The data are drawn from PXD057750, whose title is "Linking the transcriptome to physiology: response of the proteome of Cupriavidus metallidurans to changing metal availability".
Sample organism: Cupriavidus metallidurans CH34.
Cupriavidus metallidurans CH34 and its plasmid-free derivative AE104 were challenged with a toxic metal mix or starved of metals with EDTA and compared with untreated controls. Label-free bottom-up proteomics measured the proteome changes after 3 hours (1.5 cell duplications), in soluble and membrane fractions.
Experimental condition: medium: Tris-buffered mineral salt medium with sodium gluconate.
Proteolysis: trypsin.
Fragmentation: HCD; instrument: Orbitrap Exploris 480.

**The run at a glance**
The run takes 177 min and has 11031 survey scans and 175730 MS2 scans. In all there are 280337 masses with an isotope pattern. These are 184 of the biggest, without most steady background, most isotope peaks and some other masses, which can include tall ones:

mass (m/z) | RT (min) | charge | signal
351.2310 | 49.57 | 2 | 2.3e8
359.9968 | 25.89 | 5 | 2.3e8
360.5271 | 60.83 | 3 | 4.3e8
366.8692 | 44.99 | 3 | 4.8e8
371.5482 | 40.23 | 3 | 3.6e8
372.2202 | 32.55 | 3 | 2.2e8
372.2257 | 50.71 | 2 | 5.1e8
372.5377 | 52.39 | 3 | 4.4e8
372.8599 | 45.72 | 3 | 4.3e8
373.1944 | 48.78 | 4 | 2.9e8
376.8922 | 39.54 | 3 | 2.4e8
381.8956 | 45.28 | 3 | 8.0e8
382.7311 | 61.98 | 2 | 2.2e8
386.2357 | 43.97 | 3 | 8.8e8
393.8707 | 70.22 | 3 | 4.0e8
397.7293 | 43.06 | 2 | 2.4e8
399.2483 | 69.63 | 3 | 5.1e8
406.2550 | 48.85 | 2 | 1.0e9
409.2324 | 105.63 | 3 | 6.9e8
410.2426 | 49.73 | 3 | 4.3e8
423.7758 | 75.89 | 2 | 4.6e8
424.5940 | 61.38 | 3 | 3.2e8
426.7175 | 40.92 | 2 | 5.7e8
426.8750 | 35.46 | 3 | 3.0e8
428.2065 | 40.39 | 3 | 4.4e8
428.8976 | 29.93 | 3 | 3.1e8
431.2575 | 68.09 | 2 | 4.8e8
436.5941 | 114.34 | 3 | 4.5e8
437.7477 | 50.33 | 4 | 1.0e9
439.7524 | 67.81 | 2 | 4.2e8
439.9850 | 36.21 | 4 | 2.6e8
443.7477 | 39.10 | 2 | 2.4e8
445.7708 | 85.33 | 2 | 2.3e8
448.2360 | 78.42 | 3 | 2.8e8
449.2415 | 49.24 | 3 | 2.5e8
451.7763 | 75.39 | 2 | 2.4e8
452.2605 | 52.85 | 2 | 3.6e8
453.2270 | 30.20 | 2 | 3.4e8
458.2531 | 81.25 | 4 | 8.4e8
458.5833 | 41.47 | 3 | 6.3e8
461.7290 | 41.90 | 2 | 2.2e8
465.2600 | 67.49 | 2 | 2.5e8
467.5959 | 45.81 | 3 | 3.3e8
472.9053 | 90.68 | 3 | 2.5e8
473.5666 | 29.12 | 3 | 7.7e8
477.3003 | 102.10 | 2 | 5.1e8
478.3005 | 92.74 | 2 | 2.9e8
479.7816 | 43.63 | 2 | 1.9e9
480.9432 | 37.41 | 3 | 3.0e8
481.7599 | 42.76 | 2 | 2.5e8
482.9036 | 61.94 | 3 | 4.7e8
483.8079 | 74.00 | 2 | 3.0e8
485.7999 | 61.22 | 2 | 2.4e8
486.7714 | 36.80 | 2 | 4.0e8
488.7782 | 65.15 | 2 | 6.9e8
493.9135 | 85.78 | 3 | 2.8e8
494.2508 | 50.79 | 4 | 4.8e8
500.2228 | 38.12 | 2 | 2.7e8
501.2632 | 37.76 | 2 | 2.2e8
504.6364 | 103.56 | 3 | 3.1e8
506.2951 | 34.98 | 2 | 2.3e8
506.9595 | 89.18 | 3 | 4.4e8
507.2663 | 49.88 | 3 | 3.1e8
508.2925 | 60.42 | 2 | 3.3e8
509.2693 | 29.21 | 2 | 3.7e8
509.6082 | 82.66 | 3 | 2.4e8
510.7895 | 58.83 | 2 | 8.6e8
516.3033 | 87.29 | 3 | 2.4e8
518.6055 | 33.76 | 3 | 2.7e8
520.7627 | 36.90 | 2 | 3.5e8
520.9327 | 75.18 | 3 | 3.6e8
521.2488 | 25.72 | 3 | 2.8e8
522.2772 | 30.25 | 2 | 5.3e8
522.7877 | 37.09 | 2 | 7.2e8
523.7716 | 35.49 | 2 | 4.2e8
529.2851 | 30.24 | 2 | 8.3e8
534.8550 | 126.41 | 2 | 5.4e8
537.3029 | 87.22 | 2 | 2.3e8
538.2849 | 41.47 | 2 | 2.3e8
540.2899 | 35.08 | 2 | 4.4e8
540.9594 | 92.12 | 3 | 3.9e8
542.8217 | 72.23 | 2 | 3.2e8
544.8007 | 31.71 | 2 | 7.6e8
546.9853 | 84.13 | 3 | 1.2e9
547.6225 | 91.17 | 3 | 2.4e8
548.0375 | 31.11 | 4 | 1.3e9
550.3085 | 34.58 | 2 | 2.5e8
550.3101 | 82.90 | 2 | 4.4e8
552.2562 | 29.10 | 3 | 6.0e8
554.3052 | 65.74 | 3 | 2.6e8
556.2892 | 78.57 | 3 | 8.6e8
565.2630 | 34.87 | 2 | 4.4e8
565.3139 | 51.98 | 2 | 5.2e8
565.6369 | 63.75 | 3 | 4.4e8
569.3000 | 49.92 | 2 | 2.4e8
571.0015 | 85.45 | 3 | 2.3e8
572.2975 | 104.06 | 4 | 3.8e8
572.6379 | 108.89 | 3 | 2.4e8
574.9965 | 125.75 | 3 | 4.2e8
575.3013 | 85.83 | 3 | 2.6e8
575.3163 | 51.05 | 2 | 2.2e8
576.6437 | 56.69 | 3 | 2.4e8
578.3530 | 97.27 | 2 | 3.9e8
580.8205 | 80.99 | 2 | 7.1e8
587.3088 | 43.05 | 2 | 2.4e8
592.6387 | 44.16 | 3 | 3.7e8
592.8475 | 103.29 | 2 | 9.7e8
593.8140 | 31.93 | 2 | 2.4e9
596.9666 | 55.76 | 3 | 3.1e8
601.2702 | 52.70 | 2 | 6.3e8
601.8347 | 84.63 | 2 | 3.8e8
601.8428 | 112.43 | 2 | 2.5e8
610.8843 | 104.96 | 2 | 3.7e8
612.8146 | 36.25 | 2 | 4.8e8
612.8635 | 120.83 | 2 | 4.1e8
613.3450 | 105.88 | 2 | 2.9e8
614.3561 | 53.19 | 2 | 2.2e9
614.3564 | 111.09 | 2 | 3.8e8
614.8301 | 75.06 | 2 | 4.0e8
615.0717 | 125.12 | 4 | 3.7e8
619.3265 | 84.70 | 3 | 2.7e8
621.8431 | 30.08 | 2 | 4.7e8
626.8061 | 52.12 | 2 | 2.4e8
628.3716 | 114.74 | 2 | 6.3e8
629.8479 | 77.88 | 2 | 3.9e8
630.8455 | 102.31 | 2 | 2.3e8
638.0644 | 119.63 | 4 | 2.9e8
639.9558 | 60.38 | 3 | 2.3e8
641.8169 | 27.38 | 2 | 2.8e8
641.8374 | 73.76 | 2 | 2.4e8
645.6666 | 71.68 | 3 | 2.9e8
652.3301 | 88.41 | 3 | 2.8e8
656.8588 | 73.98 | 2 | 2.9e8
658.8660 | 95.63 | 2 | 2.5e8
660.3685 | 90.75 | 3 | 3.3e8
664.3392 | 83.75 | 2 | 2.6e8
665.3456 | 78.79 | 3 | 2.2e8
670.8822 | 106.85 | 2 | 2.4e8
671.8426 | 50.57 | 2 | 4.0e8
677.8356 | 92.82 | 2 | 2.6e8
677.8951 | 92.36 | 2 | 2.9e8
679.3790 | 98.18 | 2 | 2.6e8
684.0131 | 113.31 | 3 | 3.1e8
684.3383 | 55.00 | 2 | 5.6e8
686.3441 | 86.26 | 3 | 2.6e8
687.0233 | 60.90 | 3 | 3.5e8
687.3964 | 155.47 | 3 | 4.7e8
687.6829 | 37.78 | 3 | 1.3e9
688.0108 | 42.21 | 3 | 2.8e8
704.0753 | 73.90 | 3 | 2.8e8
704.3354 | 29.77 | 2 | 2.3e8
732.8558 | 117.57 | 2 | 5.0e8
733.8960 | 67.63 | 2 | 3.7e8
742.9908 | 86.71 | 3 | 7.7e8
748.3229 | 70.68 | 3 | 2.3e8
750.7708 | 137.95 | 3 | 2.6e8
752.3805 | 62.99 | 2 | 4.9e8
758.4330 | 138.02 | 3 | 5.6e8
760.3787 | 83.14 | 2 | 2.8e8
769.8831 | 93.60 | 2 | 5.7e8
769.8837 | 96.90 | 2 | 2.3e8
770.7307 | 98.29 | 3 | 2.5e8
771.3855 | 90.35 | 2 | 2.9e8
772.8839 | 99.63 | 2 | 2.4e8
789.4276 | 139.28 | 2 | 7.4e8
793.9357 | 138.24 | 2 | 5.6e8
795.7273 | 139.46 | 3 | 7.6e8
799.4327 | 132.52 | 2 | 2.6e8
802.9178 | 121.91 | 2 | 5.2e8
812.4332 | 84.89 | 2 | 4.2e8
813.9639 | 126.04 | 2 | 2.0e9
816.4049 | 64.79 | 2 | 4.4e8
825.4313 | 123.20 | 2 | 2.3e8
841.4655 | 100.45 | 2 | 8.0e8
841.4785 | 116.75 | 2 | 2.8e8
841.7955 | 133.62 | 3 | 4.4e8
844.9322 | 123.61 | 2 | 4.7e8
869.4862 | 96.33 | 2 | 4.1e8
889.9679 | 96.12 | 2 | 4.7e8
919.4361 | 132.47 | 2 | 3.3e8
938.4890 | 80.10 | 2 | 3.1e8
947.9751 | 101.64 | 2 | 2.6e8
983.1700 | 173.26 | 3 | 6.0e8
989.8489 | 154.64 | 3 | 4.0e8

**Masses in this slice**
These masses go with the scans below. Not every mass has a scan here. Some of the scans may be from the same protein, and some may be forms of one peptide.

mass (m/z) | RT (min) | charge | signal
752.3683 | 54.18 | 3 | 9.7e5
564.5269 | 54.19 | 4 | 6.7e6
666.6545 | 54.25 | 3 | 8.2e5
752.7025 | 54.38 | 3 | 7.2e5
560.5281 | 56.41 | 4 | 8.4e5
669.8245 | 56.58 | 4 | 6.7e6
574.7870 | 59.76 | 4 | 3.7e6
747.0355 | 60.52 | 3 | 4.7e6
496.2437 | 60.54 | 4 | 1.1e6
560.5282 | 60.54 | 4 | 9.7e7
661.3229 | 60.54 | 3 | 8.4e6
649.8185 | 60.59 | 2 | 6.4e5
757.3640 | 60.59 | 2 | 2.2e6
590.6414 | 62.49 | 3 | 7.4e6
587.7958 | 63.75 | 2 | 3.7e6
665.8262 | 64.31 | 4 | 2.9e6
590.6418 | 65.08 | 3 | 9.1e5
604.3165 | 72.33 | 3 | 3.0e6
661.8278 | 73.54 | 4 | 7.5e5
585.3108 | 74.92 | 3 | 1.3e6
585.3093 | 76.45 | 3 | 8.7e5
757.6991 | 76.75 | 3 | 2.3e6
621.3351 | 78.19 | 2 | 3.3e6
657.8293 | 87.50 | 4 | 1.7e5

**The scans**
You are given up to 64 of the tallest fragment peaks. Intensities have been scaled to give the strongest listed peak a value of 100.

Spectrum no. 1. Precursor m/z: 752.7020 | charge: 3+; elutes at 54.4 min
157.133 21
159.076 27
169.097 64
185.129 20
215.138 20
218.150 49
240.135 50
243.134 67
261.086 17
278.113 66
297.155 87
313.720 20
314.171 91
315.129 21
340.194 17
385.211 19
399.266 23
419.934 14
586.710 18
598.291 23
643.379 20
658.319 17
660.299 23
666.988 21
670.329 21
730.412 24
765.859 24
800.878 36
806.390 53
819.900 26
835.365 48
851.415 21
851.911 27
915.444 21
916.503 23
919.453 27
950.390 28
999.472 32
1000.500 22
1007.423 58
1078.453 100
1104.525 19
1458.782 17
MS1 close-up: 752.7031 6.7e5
Likeliest peptide: GTVPAQTASGAFM(+15.99)TLHAHQDAK selected as M+1 - 0.90
Identified fragments:
b2 159.076
y2 218.150
b3-H2O 240.135
int. PAQ 297.155
int. QDA 315.129
y5 598.291
y15^2 800.878
y7 806.390
y16^2 851.415
y16^2 13C 851.911
y17^2 915.444
y19^2 999.472

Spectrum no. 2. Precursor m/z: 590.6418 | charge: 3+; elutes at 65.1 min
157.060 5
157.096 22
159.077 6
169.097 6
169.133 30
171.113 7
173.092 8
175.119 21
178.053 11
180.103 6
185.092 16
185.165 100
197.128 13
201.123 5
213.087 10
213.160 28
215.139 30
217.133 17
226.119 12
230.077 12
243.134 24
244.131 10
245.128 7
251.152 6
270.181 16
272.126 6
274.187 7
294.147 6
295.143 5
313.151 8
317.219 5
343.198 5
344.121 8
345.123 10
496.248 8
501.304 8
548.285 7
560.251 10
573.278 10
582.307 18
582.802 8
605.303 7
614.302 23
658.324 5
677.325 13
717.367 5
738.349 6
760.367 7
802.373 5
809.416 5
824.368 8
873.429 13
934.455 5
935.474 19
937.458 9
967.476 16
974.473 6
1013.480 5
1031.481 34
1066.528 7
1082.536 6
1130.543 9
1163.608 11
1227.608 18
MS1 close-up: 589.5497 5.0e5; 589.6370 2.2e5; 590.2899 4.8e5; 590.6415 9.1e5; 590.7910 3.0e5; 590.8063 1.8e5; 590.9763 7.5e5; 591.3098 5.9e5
Likeliest peptide: LVGVSSPVGTAELHEM(+15.99)K - 0.99
Identified fragments:
a2 185.165
b2 213.160
int. GVS-H2O 226.119
int. GVS 244.131
b3 270.181
int. SSP 272.126
y2 294.147
int. VGVS 343.198
y4-CH4SO 496.248
y4 560.251
y11-CH4SO^2 582.307
y11-H2O^2 605.303
y11^2 614.302
y6 802.373
y7-CH4SO 809.416
y7 873.429
y8 974.473
y9-H2O 1013.480
y9 1031.481
y10 1130.543
y11-CH4SO 1163.608
y11 1227.608

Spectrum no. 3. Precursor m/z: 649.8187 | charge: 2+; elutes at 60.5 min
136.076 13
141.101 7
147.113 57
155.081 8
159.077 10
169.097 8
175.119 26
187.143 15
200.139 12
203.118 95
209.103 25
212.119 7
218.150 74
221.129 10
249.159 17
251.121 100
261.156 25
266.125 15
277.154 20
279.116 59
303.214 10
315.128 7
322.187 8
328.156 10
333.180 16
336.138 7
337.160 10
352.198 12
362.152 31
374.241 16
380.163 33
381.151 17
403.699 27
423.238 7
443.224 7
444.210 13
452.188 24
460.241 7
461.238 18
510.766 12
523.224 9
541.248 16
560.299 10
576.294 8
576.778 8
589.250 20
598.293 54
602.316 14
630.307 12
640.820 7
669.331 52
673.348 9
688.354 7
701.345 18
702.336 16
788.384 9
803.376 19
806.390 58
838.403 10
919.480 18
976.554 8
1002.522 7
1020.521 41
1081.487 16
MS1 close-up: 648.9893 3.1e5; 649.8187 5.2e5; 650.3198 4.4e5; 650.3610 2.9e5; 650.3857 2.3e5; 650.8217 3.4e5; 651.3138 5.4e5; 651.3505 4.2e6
Likeliest peptide: FMTLHAHQDAK - 0.99
Identified fragments:
y1 147.113
y2-H2O 200.139
int. HA 209.103
y2 218.150
a2 251.121
int. HQ 266.125
b2 279.116
int. QDA 315.128
int. LHA 322.187
y3 333.180
int. AHQ 337.160
int. TLH 352.198
b3-H2O 362.152
b3 380.163
int. HQD 381.151
y7^2 403.699
int. TLHA 423.238
y4-H2O 443.224
y4-NH3 444.210
int. AHQD 452.188
y8^2 460.241
y4 461.238
y9^2 510.766
b9^2 541.248
y5 598.293
a5 602.316
b5 630.307
prec-H2O^2 640.820
y6 669.331
a6 673.348
b6 701.345
y7-H2O 788.384
y7 806.390
b7 838.403
y8 919.480
y9 1020.521
b9 1081.487

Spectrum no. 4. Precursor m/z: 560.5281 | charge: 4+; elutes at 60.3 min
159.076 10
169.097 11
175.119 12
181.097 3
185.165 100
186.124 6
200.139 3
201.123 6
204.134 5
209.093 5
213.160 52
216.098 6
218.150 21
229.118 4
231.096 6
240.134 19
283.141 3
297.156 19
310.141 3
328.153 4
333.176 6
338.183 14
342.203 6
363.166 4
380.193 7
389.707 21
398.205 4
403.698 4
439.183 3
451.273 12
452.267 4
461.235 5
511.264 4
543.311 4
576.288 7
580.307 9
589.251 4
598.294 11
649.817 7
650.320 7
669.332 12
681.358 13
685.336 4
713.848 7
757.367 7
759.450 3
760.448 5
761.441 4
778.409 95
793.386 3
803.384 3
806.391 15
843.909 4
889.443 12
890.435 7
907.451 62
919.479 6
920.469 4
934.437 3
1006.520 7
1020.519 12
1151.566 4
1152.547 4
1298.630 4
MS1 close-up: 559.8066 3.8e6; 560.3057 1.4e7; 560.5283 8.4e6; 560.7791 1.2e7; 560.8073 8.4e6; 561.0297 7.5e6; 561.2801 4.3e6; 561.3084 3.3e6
Compared with scan 3, this peptide measures about 940.46 Da heavier. The peaks in common include that scan's y3, y4, y5, y6, y7, y7^2, y8 and y9.
Likeliest peptide: GTVPAQTASGAFMTLHAHQDAK - 0.99
Identified fragments:
b2 159.076
y2-H2O 200.139
y2-NH3 201.123
int. ASG 216.098
y2 218.150
b3-H2O 240.134
int. PAQ 297.156
y3 333.176
int. SGAF 363.166
int. PAQT 398.205
y7^2 403.698
y4 461.235
y10^2 576.288
y5 598.294
y11^2 649.817
y11^2 13C 650.320
y6 669.332
y12^2 685.336
y13^2 713.848
y14^2 757.367
y7 806.391
y8 919.479
y18-NH3^2 934.437
y9 1020.519
y10 1151.566
y11 1298.630
Another precursor seems to contribute: LVEPTEIYR (2+), giving y1 175.119, b2 213.160, y2 338.183, b3 342.203, y4 580.307, y5 681.358, y6 778.409, y7 907.451, y8 1006.520

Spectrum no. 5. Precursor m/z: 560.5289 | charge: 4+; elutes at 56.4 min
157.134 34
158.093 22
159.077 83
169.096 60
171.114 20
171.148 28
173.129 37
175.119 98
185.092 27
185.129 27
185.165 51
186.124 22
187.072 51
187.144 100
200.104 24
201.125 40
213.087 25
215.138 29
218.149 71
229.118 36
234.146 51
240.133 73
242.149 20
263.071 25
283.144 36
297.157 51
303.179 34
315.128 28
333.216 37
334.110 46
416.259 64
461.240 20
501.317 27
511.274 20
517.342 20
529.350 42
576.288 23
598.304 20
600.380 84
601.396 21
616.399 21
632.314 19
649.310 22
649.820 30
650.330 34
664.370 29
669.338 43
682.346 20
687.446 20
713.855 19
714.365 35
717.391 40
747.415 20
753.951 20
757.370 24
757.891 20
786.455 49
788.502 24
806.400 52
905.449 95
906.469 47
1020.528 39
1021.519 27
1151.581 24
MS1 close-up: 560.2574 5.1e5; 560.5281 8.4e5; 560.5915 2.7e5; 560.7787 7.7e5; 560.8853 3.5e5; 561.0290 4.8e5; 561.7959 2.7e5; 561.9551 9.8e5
Same precursor as scan 4, but 4 min earlier. Recurring here: scan 4's y6, y7, y9, y10, y10^2, y11^2, y13^2 and y14^2.
Likeliest peptide: GTVPAQTASGAFMTLHAHQDAK - 0.99
Identified fragments:
b2 159.077
y5^3 200.104
y2-NH3 201.125
y2 218.149
b3-H2O 240.133
int. PAQ 297.157
y4 461.240
y10^2 576.288
y5 598.304
y11^2 649.820
y6 669.338
y13^2 713.855
y14^2 757.370
y7 806.400
y9 1020.528
y10 1151.581

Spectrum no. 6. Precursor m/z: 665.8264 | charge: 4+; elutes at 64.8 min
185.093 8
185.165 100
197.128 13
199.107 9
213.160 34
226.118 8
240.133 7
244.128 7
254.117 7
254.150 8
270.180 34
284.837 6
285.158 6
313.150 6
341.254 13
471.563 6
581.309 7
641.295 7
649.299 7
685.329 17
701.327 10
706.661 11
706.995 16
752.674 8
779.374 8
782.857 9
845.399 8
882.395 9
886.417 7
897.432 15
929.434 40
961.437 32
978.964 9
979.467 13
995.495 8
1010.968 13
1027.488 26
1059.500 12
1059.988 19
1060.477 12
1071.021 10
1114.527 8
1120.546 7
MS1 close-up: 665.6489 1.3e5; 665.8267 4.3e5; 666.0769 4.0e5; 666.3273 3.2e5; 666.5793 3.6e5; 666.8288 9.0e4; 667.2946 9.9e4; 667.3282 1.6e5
Likeliest peptide: LVGVSSPVGTAELHEMKM(+15.99)ENNVM(+15.99)R - 0.45; or LVGVSSPVGTAELHEM(+15.99)KMENNVM(+15.99)R - 0.35; or LVGVSSPVGTAELHEM(+15.99)KM(+15.99)ENNVMR - 0.10
Too few site-determining ions to place the modification firmly.
Identified fragments (top candidate):
int. SP 185.093
a2 185.165
int. PV 197.128
b2 213.160
int. GVS-H2O 226.118
int. GVS 244.128
int. PVG 254.150
b3 270.180
y16^3 641.295
y5 649.299
y18^3 706.661
y18^3 13C 706.995
y14^2 882.395
y16-CH4SO^2 929.434
y16^2 961.437
y17-CH4SO^2 978.964
y17-CH4SO^2 13C 979.467
y17^2 1010.968
y18-CH4SO^2 1027.488
y18^2 1059.500
b21^2 1120.546

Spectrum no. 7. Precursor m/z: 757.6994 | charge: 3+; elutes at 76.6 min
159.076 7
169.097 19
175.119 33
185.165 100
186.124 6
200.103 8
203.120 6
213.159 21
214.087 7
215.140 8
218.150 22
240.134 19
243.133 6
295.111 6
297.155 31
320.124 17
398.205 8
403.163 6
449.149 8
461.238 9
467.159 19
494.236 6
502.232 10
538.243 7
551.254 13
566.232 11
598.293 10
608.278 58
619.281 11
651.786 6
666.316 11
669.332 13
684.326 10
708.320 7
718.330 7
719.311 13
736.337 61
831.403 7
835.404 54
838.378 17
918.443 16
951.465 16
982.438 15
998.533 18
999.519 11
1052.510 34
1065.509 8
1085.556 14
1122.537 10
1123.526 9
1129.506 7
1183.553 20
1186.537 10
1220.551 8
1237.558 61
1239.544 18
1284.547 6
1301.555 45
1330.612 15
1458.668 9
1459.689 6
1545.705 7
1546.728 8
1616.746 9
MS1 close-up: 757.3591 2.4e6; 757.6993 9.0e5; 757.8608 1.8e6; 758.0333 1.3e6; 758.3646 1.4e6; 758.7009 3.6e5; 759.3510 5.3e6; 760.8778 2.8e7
Likeliest peptide: GTVPAQTASGAFMTLH(+15.99)AH(+15.99)QDAK - 0.35
Identified fragments:
b2 159.076
y2 218.150
b3-H2O 240.134
y4 461.238
y7 838.378
y8 951.465
y9 1052.510
y10 1183.553
y11 1330.612
y13 1458.668
y14 1545.705
y15 1616.746

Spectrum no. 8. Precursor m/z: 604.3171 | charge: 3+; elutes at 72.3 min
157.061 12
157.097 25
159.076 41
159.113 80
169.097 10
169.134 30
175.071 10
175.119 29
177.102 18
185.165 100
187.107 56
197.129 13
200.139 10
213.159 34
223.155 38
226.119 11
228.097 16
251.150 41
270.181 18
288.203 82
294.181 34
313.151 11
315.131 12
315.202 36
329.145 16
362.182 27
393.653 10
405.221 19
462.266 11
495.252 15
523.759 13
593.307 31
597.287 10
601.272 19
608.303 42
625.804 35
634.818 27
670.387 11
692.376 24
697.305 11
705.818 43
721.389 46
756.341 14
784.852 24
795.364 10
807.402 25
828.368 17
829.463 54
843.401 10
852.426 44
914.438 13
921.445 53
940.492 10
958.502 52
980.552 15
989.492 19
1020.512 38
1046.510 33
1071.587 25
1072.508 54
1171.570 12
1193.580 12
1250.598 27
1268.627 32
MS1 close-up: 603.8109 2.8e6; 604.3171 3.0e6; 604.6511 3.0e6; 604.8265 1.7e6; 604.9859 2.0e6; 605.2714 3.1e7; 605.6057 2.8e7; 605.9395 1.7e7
Compared with scan 2, the neutral mass is about 41.03 Da heavier. Shared peaks include scan 2's b2 and b3. Moved by the same mass: scan 2's y4 to 601.272, y6 to 843.401, y7 to 914.438, y9 to 1072.508, y10 to 1171.570.
Likeliest peptide: LVGVSSPVGTAELHEMK(+57.02) - 0.65
Identified fragments:
a2 185.165
y1-NH3 187.107
b2 213.159
b3 270.181
y4 601.272
y11^2 634.818
y6 843.401
y7 914.438
y9 1072.508
y10 1171.570
y11 1268.627

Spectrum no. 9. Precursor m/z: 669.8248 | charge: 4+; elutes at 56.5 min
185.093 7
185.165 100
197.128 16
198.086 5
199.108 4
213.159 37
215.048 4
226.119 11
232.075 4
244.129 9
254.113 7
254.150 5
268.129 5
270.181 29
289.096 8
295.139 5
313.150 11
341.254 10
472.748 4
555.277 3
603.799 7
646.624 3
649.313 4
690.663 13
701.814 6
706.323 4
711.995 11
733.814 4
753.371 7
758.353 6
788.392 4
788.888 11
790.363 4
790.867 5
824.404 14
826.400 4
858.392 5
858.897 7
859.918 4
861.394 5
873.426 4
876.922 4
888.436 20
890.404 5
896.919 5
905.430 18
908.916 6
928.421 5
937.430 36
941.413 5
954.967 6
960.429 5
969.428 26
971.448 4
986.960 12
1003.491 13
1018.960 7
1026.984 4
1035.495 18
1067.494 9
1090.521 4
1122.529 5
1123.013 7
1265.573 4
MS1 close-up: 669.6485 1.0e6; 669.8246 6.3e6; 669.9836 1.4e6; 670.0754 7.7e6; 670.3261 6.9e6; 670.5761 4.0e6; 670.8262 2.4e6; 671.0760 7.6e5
Likeliest peptide: LVGVSSPVGTAELHEMKM(+31.99)ENNVM(+15.99)R - 0.25; or LVGVSSPVGTAELHEM(+31.99)KMENNVM(+15.99)R - 0.10
Too few site-determining ions to place the modification firmly.
Identified fragments (top candidate):
a2 185.165
b2 213.159
int. GVS-H2O 226.119
int. GVS 244.129
int. PVG 254.150
b3 270.181
int. PVGTAE 555.277
y16^3 646.624
y5 649.313
y11-CH4SO^2 701.814
y18^3 711.995
y11^2 733.814
y12-CH4SO^2 758.353
y12^2 790.363
y12^2 13C 790.867
y14-CH4SO^2 858.392
y14-CH4SO^2 13C 858.897
y14^2 890.404
y16-CH4SO^2 937.430
y16-H2O^2 960.429
y16^2 969.428
y17-CH4SO^2 986.960
y17^2 1018.960
y18-CH4SO^2 1035.495
y18^2 1067.494

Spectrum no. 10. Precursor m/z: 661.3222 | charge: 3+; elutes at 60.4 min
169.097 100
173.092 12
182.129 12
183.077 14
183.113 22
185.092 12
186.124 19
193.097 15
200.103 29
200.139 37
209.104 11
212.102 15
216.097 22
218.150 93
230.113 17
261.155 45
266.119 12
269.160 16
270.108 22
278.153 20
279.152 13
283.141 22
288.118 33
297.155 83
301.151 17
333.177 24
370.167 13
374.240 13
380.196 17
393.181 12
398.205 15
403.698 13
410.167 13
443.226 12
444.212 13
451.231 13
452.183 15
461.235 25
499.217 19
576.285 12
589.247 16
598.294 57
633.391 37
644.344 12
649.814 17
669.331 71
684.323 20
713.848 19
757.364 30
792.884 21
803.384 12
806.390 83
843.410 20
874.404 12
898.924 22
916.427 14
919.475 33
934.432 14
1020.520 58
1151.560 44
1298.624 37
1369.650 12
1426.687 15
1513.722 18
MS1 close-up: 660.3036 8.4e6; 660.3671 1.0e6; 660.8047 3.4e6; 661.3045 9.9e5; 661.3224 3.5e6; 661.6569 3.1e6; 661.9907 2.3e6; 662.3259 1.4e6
Against scan 4, the neutral mass is about 257.14 Da lighter. The two peak together, so the shorter may have broken off the longer in the ion source. Shared peaks include scan 4's y8, y9, y10, y10^2, y11, y11^2, y13^2 and y14^2.
Likeliest peptide: PAQTASGAFMTLHAHQDAK - 0.99
Identified fragments:
b2 169.097
int. TA 173.092
int. AQ 200.103
y2-H2O 200.139
int. HA 209.104
int. QT-H2O 212.102
int. ASG 216.097
y2 218.150
int. QT 230.113
a3 269.160
int. AQT-H2O 283.141
b3 297.155
int. AQT 301.151
y3 333.177
b4-H2O 380.196
b4 398.205
y7^2 403.698
y4-H2O 443.226
y4-NH3 444.212
b5-H2O 451.231
y4 461.235
y10^2 576.285
y5 598.294
y11^2 649.814
y6 669.331
y13^2 713.848
y14^2 757.364
y15^2 792.884
y7 806.390
y16^2 843.410
y17-NH3^2 898.924
y8 919.475
y18-NH3^2 934.432
y9 1020.520
y10 1151.560
y11 1298.624
y13 1426.687
y14 1513.722

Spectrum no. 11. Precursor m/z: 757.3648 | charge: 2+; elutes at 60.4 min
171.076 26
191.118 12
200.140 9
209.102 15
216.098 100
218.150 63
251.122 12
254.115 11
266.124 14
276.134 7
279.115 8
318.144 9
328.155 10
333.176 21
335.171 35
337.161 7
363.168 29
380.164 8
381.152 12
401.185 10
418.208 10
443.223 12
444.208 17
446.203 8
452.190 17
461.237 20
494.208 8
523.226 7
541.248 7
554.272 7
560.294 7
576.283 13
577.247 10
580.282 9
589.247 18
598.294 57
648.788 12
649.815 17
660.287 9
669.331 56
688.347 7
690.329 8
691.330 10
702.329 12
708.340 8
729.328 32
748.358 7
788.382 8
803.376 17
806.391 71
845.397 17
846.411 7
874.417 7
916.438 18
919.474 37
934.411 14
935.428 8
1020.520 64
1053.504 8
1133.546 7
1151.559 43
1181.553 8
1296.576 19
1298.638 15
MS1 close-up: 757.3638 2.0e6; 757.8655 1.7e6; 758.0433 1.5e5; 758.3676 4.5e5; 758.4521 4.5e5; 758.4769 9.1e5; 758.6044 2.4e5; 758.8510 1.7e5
Against scan 3, this peptide measures about 215.09 Da heavier. The two peak together, so the shorter may have broken off the longer in the ion source. Shared peaks include that scan's y2, y3, y4, y5, y6, y7, y8 and y9. Shifted by that mass: scan 3's b2 to 494.208 (b5 here), b5 to 845.397 (b8 here), b6 to 916.438 (b9 here), b7 to 1053.504 (b10 here), b9 to 1296.576 (b12 here).
Likeliest peptide: SGAFMTLHAHQDAK - 0.99
Identified fragments:
y2-H2O 200.140
int. HA 209.102
b3 216.098
y2 218.150
int. FM-CO 251.122
int. HQ 266.124
int. GAF 276.134
int. FM 279.115
y3 333.176
a4 335.171
int. AHQ 337.161
b4 363.168
int. FMT 380.164
int. HQD 381.152
y4-H2O 443.223
y4-NH3 444.208
int. AHQD 452.190
y4 461.237
b5 494.208
y10^2 576.283
b6-H2O 577.247
y5-H2O 580.282
y5 598.294
b12^2 648.788
y11^2 649.815
y6 669.331
b7-H2O 690.329
b7 708.340
prec-H2O^2 748.358
y7-H2O 788.382
y7 806.391
b8 845.397
b9 916.438
y8 919.474
y9 1020.520
b10 1053.504
y10-H2O 1133.546
y10 1151.559
b11 1181.553
b12 1296.576
y11 1298.638

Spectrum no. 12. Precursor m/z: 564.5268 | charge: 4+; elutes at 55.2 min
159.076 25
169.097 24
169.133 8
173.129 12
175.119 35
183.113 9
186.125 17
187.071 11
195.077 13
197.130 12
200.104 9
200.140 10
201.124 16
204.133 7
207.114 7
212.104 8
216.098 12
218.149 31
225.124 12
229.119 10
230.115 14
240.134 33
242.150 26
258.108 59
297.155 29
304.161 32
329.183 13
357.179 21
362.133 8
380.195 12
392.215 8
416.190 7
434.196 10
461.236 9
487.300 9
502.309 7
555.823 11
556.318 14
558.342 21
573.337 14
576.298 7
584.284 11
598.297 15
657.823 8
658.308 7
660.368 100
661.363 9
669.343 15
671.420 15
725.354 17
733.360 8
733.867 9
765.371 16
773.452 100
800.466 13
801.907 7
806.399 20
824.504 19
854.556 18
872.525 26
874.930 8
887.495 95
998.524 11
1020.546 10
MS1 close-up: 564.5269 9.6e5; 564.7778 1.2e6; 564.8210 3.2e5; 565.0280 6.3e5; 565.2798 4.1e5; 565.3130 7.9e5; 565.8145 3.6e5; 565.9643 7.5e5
Relative to scan 5, this peptide measures about 15.99 Da heavier. Shared peaks include scan 5's b2, y2, y4, y5, y5^3, y6 and y7. Shifted by that mass, divided by the ion's charge: that scan's y10^2 to 584.284, y11^2 to 657.823, y14^2 to 765.371.
Likeliest peptide: GTVPAQTASGAFM(+15.99)TLHAHQDAK - 0.90
Identified fragments:
b2 159.076
y5^3 200.104
y2-H2O 200.140
y2-NH3 201.124
y2 218.149
b3-H2O 240.134
y4 461.236
y10^2 584.284
y5 598.297
y11^2 657.823
y6 669.343
y21^3 733.360
y14^2 765.371
y7 806.399
Another precursor seems to contribute: AGEVISAEVVR (2+), giving y1 175.119, b3 258.108, b4 357.179, y5 573.337, y6 660.368, y7 773.452, y8 872.525

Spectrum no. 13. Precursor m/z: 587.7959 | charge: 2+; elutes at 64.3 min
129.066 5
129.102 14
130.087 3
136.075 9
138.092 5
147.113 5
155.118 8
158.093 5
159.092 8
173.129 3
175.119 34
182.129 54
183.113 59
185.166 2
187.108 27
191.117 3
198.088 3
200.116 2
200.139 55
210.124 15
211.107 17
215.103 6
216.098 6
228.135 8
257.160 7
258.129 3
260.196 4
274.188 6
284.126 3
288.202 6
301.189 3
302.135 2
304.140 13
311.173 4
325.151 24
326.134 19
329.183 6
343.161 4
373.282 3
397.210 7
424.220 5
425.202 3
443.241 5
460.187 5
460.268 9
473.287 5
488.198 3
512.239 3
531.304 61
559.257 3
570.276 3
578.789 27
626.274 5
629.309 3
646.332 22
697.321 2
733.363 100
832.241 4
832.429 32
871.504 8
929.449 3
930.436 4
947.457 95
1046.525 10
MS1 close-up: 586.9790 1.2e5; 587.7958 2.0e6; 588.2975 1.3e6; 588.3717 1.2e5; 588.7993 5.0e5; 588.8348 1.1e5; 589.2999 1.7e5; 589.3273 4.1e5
Likeliest peptide: QVDVSDAWVR - 0.99
Identified fragments:
y1-NH3 158.093
immonium W 159.092
y1 175.119
int. VS 187.108
a2 200.139
b2-H2O 210.124
b2-NH3 211.107
int. VD 215.103
b2 228.135
y2-NH3 257.160
y2 274.188
int. DVS-H2O 284.126
int. DVS 302.135
b3-H2O 325.151
b3-NH3 326.134
b3 343.161
b4-H2O 424.220
b4-NH3 425.202
y3-NH3 443.241
y3 460.268
b5-NH3 512.239
y4 531.304
prec-H2O^2 578.789
b6-H2O 626.274
y5-NH3 629.309
y5 646.332
b7-H2O 697.321
y6 733.363
y7 832.429
y8-H2O 929.449
y8-NH3 930.436
y8 947.457
y9 1046.525

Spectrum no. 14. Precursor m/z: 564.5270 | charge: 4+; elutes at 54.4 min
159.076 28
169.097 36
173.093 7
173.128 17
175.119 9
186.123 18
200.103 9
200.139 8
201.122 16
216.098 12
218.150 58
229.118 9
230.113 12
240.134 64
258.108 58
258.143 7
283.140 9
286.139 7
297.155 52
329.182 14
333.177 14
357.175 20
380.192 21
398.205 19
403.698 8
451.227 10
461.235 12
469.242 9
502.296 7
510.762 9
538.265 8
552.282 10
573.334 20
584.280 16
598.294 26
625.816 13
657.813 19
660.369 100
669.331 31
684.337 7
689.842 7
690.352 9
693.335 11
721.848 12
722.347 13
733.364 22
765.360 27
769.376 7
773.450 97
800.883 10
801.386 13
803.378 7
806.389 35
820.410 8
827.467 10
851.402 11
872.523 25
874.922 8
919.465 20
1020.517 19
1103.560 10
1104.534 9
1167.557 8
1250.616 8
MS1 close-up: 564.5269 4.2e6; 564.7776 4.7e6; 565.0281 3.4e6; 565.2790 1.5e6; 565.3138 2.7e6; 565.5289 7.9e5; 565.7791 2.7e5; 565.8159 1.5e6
The same precursor as scan 12. The peaks in common include that scan's y5, y5^3, y6, y7, y10^2, y11^2, y14^2 and y21^3.
Likeliest peptide: GTVPAQTASGAFM(+15.99)TLHAHQDAK - 0.98
Identified fragments:
b2 159.076
int. PA 169.097
int. TA 173.093
y5^3 200.103
y2-H2O 200.139
y2-NH3 201.122
int. ASG 216.098
y2 218.150
int. QT 230.113
b3-H2O 240.134
b3 258.143
int. PAQ 297.155
y3 333.177
int. PAQT 398.205
y7^2 403.698
y4 461.235
int. PAQTA 469.242
y9^2 510.762
y10-CH4SO^2 552.282
y10^2 584.280
y5 598.294
y11-CH4SO^2 625.816
y11^2 657.813
y6 669.331
y12-H2O^2 684.337
y13-CH4SO^2 689.842
y12^2 693.335
y13^2 721.848
y13^2 13C 722.347
y21^3 733.364
y14^2 765.360
y15^2 800.883
y15^2 13C 801.386
y7 806.389
y16^2 851.402
y8 919.465
y9 1020.517
y10-CH4SO 1103.560
y10 1167.557
Another precursor seems to contribute: AGEVISAEVVR (2+), giving y1 175.119, b3 258.108, b4 357.175, y4 502.296, y5 573.334, y6 660.369, y7 773.450, y8 872.523

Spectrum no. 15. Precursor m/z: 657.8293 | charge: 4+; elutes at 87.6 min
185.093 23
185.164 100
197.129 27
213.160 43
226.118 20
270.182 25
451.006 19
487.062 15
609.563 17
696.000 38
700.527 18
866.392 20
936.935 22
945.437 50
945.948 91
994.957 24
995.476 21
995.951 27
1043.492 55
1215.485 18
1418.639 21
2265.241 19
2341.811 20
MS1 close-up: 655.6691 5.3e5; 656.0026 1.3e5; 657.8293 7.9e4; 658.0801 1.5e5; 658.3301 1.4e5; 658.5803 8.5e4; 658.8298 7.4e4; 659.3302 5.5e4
Relative to scan 2, the neutral mass is about 858.38 Da heavier. The peaks in common include that scan's b2 and b3. Moved by the same mass, divided by the ion's charge: scan 2's y4 to 1418.639 (y11 here), y11^2 to 1043.492 (y18^2 here).
Likeliest peptide: LVGVSSPVGTAELHEMKMENNVMR - 0.90
Identified fragments:
int. SP 185.093
a2 185.164
int. PV 197.129
b2 213.160
b3 270.182
y18^3 696.000
y14^2 866.392
y16-NH3^2 936.935
y16^2 945.437
y17^2 994.957
y18^2 1043.492
y11 1418.639

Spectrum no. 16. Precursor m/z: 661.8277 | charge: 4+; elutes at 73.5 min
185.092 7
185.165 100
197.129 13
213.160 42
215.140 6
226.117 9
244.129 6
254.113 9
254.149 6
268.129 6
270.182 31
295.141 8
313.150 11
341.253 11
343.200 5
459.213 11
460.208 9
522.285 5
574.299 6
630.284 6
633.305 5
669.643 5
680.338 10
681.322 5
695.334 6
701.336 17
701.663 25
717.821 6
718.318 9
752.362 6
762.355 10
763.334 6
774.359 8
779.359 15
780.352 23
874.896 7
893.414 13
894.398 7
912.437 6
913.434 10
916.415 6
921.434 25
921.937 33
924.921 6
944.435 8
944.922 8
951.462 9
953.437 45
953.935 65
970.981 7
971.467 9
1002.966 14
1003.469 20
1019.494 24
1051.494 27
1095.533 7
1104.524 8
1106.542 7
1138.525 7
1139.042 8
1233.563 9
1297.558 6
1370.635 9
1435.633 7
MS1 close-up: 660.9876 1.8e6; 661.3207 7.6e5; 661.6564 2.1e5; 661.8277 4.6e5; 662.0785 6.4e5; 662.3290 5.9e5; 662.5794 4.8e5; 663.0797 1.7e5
Compared with scan 15, the neutral mass is about 15.99 Da heavier. Shared peaks include that scan's b2 and b3. Moved by the same mass, divided by the ion's charge: that scan's y16^2 to 953.437, y17^2 to 1002.966, y18^2 to 1051.494, y18^3 to 701.336.
Likeliest peptide: LVGVSSPVGTAELHEMKM(+15.99)ENNVMR - 0.60; or LVGVSSPVGTAELHEM(+15.99)KMENNVMR - 0.40
Too few site-determining ions to place the modification firmly.
Identified fragments (top candidate):
int. SP 185.092
a2 185.165
int. PV 197.129
b2 213.160
int. GVS-H2O 226.117
int. GVS 244.129
int. PVG 254.149
b3 270.182
int. VGVS 343.200
y18^3 701.336
y11^2 717.821
y11^2 13C 718.318
y6 762.355
y12^2 774.359
y15-NH3^2 916.415
y16-CH4SO^2 921.434
y16-CH4SO^2 13C 921.937
y15^2 924.921
y16-H2O^2 944.435
y16-NH3^2 944.922
y16^2 953.437
y16^2 13C 953.935
y17^2 1002.966
y17^2 13C 1003.469
y18-CH4SO^2 1019.494
y18^2 1051.494
y9-CH4SO 1104.524
y20^2 1138.525
y10-CH4SO 1233.563
y10 1297.558
y11-CH4SO 1370.635

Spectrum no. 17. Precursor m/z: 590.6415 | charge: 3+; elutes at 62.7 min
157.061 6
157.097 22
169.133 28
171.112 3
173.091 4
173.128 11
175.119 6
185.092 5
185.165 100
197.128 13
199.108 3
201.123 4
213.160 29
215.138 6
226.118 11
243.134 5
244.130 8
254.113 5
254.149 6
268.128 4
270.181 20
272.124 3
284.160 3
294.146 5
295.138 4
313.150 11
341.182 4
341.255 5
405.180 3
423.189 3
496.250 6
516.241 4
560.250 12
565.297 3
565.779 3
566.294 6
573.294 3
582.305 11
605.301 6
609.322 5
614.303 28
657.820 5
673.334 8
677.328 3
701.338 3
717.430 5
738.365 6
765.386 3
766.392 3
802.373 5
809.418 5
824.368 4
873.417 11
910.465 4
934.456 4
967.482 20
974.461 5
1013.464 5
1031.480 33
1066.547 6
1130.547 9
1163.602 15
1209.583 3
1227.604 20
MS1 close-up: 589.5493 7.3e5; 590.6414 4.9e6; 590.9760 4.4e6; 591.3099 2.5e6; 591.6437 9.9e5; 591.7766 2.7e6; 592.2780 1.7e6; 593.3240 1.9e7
Same precursor as scan 2, but 2 min earlier. Shared peaks include that scan's y4, y6, y7, y8, y9, y10, y11 and y11^2.
Likeliest peptide: LVGVSSPVGTAELHEM(+15.99)K - 0.99
Identified fragments:
int. VG 157.097
int. PV-CO 169.133
int. TA 173.091
int. SP 185.092
a2 185.165
int. PV 197.128
b2 213.160
int. EL-CO 215.138
int. GVS-H2O 226.118
int. EL 243.134
int. GVS 244.130
int. SSP-H2O 254.113
int. PVG 254.149
b3 270.181
int. SSP 272.124
int. SPV 284.160
y2 294.146
int. SPVG 341.182
y3-H2O 405.180
y3 423.189
y4-CH4SO 496.250
y9^2 516.241
y4 560.250
y10^2 565.779
y11-CH4SO^2 582.305
y11-H2O^2 605.301
y11^2 614.303
y12^2 657.820
y5 673.334
y13^2 701.338
y6 802.373
y7-CH4SO 809.418
y7 873.417
y8-CH4SO 910.465
y9-CH4SO 967.482
y8 974.461
y9-H2O 1013.464
y9 1031.480
y10-CH4SO 1066.547
y10 1130.547
y11-CH4SO 1163.602
y11-H2O 1209.583
y11 1227.604

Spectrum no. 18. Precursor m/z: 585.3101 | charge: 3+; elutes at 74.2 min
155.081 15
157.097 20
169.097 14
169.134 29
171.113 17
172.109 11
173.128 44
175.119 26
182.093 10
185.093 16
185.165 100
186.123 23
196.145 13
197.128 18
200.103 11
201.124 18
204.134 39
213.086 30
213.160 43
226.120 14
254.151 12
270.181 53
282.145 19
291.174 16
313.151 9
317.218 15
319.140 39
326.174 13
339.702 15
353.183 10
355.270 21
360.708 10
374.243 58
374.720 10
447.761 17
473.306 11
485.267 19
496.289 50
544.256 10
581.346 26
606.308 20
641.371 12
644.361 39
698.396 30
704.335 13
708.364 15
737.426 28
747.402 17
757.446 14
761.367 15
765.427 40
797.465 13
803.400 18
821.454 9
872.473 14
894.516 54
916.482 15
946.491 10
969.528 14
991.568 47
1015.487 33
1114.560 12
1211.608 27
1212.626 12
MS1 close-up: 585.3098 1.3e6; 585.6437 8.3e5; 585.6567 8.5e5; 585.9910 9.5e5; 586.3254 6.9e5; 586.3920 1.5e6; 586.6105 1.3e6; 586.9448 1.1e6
Against scan 17, the neutral mass is about 15.99 Da lighter. The peaks in common include that scan's b2 and b3. Shifted by that mass, divided by the ion's charge: that scan's y4 to 544.256, y9 to 1015.487, y10 to 1114.560, y11 to 1211.608, y11^2 to 606.308.
Likeliest peptide: LVGVSSPVGTAELHEMK - 0.90
Identified fragments:
a2 185.165
b2 213.160
int. PVG 254.151
b3 270.181
y4 544.256
y11^2 606.308
y9 1015.487
y10 1114.560
y11 1211.608

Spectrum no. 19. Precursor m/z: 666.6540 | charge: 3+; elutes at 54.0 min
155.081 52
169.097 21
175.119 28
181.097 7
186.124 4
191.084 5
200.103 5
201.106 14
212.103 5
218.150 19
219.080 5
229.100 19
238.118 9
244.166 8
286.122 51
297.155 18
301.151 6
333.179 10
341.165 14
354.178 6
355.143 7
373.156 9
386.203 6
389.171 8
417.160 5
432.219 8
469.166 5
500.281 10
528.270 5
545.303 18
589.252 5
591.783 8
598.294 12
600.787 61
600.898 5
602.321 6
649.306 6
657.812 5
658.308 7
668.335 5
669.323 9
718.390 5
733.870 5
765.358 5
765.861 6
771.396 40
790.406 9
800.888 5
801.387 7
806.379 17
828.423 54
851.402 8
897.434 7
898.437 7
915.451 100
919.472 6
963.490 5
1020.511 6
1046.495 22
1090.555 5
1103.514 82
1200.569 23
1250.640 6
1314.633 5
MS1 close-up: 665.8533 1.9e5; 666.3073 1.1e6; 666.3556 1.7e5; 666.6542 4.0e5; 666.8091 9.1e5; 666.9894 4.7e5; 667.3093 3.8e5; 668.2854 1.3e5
Against scan 10, the neutral mass is about 16.00 Da heavier. Recurring here: that scan's b3, y2, y3, y5, y6, y7, y8 and y9. Shifted by that mass, divided by the ion's charge: scan 10's y11 to 1314.633, y11^2 to 657.812, y14^2 to 765.358, y15^2 to 800.888, y16^2 to 851.402.
Likeliest peptide: PAQTASGAFM(+15.99)TLHAHQDAK - 0.99
Identified fragments:
b2 169.097
y2 218.150
b3 297.155
int. AQT 301.151
y3 333.179
y5 598.294
y11-NH3^2 649.306
y11^2 657.812
y11^2 13C 658.308
y6 669.323
y14^2 765.358
y14^2 13C 765.861
y15^2 800.888
y15^2 13C 801.387
y7 806.379
y16^2 851.402
y17^2 915.451
y8 919.472
y9 1020.511
y11 1314.633

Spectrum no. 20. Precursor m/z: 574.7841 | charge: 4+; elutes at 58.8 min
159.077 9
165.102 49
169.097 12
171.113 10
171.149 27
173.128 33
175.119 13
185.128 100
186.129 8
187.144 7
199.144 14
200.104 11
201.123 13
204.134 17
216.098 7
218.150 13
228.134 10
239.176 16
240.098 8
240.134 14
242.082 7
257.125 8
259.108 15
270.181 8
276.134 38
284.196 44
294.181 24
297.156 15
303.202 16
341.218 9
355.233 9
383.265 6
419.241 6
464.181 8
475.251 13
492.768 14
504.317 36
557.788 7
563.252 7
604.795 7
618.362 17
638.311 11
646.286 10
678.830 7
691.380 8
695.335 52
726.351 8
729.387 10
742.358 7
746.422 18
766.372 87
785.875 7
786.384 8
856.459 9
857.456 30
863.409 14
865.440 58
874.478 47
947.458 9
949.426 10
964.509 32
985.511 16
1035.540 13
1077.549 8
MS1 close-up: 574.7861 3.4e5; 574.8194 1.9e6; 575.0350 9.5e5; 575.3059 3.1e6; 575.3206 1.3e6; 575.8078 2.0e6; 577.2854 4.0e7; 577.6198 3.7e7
Likeliest peptide: GTVPAQTASGAFMTLHAH(+57.02)QDAK - 0.30
Identified fragments:
b2 159.077
y2-NH3 201.123
y2 218.150
b3-H2O 240.134
y10^2 604.795
b7-NH3 638.311
y6 726.351
y13^2 742.358
y7 863.409
y9 1077.549

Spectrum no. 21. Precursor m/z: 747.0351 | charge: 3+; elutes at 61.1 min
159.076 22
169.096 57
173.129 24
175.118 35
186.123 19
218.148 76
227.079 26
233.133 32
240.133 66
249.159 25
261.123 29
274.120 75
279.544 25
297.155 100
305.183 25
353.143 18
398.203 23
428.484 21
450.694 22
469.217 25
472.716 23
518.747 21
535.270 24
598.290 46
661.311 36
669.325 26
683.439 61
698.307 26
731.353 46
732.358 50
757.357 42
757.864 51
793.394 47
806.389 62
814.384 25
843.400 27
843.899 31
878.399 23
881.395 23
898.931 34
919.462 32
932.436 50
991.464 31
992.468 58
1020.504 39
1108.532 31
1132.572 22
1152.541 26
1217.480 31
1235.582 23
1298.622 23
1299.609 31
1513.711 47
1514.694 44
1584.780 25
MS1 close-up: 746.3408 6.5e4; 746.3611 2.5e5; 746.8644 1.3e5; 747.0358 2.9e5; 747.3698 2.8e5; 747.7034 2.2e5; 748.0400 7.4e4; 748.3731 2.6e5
Same neutral mass as scan 4, in a different charge state. The peaks in common include that scan's y2, y5, y6, y7, y8, y9, y11 and y14^2.
Likeliest peptide: GTVPAQTASGAFMTLHAHQDAK - 0.99
Identified fragments:
b2 159.076
y2 218.148
b3-H2O 240.133
int. PAQ 297.155
int. PAQT 398.203
y5 598.290
y6 669.325
y14^2 757.357
y14^2 13C 757.864
y7 806.389
y16^2 843.400
y16^2 13C 843.899
y17-NH3^2 898.931
y8 919.462
y19^2 991.464
y9 1020.504
y11 1298.622
y14 1513.711

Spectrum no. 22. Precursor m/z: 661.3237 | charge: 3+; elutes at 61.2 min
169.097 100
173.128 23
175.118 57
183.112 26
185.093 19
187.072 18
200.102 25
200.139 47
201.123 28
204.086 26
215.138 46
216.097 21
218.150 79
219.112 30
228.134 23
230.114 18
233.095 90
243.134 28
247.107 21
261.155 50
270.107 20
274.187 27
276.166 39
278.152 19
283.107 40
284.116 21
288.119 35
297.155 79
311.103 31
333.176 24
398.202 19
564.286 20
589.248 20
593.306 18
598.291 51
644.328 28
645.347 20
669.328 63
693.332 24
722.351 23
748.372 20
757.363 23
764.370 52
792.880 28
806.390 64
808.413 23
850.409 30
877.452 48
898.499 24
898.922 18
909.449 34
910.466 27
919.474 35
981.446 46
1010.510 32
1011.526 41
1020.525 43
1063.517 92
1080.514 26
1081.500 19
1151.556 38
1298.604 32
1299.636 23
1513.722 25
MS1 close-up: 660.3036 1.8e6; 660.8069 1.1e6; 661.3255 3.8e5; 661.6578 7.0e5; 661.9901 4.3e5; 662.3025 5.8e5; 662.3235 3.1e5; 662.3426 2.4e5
Same precursor as scan 10. Recurring here: that scan's y6, y7, y8, y9, y10, y14, y14^2 and y15^2.
Likeliest peptide: PAQTASGAFMTLHAHQDAK - 0.99
Identified fragments:
b2 169.097
y2-H2O 200.139
y2-NH3 201.123
int. ASG 216.097
y2 218.150
b3 297.155
y3 333.176
b4 398.202
y5 598.291
y6 669.328
y14^2 757.363
y15^2 792.880
y7 806.390
y17-NH3^2 898.922
y8 919.474
y9 1020.525
y10 1151.556
y14 1513.722

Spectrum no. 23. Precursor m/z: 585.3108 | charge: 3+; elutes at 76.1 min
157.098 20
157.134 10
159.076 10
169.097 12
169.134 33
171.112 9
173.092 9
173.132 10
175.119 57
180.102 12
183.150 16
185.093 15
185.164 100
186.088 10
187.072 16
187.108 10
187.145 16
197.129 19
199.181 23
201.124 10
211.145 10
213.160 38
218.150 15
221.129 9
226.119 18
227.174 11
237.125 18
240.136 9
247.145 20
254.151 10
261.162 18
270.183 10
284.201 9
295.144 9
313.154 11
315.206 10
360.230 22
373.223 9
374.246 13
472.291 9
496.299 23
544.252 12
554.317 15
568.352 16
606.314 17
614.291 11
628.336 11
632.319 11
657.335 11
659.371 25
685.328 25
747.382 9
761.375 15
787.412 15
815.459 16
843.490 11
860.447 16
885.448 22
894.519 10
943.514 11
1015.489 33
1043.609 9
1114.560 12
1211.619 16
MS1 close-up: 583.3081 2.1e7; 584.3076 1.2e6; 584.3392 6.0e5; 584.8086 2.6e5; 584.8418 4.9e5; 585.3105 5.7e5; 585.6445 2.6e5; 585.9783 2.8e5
Same precursor as scan 18, but 2 min later. Shared peaks include scan 18's b2, b3, y4, y9, y10, y11 and y11^2.
Likeliest peptide: LVGVSSPVGTAELHEMK - 0.90
Identified fragments:
a2 185.164
b2 213.160
int. PVG 254.151
b3 270.183
y4 544.252
y11^2 606.314
y5 657.335
y9 1015.489
y10 1114.560
y11 1211.619

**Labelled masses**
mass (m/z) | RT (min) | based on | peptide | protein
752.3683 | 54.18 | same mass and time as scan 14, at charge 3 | GTVPAQTASGAFM(+15.99)TLHAHQDAK | Copper chaperone PCu(A)C (Q1LS53)
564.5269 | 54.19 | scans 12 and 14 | GTVPAQTASGAFM(+15.99)TLHAHQDAK | Copper chaperone PCu(A)C (Q1LS53)
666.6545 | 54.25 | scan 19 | PAQTASGAFM(+15.99)TLHAHQDAK | Copper chaperone PCu(A)C (Q1LS53)
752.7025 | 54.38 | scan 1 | GTVPAQTASGAFM(+15.99)TLHAHQDAK selected as M+1 | Copper chaperone PCu(A)C (Q1LS53)
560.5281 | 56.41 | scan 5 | GTVPAQTASGAFMTLHAHQDAK | Copper chaperone PCu(A)C (Q1LS53)
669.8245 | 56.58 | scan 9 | LVGVSSPVGTAELHEMKM(+31.99)ENNVM(+15.99)R (only a guess) | Copper chaperone PCu(A)C (Q1LS53), if the peptide is right
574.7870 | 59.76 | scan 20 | GTVPAQTASGAFMTLHAH(+57.02)QDAK (only a guess) | Copper chaperone PCu(A)C (Q1LS53), if the peptide is right
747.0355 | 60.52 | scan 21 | GTVPAQTASGAFMTLHAHQDAK | Copper chaperone PCu(A)C (Q1LS53)
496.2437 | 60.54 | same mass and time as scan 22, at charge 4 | PAQTASGAFMTLHAHQDAK | Copper chaperone PCu(A)C (Q1LS53)
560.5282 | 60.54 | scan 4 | GTVPAQTASGAFMTLHAHQDAK | Copper chaperone PCu(A)C (Q1LS53)
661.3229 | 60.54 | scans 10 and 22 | PAQTASGAFMTLHAHQDAK | Copper chaperone PCu(A)C (Q1LS53)
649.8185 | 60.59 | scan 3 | FMTLHAHQDAK | Copper chaperone PCu(A)C (Q1LS53)
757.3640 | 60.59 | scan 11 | SGAFMTLHAHQDAK | Copper chaperone PCu(A)C (Q1LS53)
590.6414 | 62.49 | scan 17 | LVGVSSPVGTAELHEM(+15.99)K | Copper chaperone PCu(A)C (Q1LS53)
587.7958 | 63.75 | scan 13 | QVDVSDAWVR | Copper chaperone PCu(A)C (Q1LS53)
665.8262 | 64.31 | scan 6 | LVGVSSPVGTAELHEMKM(+15.99)ENNVM(+15.99)R (site uncertain) | Copper chaperone PCu(A)C (Q1LS53)
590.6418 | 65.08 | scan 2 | LVGVSSPVGTAELHEM(+15.99)K | Copper chaperone PCu(A)C (Q1LS53)
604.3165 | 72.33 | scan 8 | LVGVSSPVGTAELHEMK(+57.02) (uncertain) | Copper chaperone PCu(A)C (Q1LS53), if the peptide is right
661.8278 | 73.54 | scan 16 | LVGVSSPVGTAELHEMKM(+15.99)ENNVMR (site uncertain) | Copper chaperone PCu(A)C (Q1LS53)
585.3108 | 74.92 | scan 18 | LVGVSSPVGTAELHEMK | Copper chaperone PCu(A)C (Q1LS53)
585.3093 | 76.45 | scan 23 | LVGVSSPVGTAELHEMK | Copper chaperone PCu(A)C (Q1LS53)
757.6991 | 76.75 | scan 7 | GTVPAQTASGAFMTLH(+15.99)AH(+15.99)QDAK (only a guess) | Copper chaperone PCu(A)C (Q1LS53), if the peptide is right
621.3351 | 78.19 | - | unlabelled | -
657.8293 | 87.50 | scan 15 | LVGVSSPVGTAELHEMKMENNVMR | Copper chaperone PCu(A)C (Q1LS53)

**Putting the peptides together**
- Scans 1, 2, 3, 4, 5, 6, 10, 11, 12, 13, 14, 15, 16, 17, 18, 19, 21, 22 and 23: 7 peptides of Copper chaperone PCu(A)C (Rmet_0137, Q1LS53). These scans cover residues 30-85 of its 162 residues. Scans 7, 8, 9 and 20 may belong here too.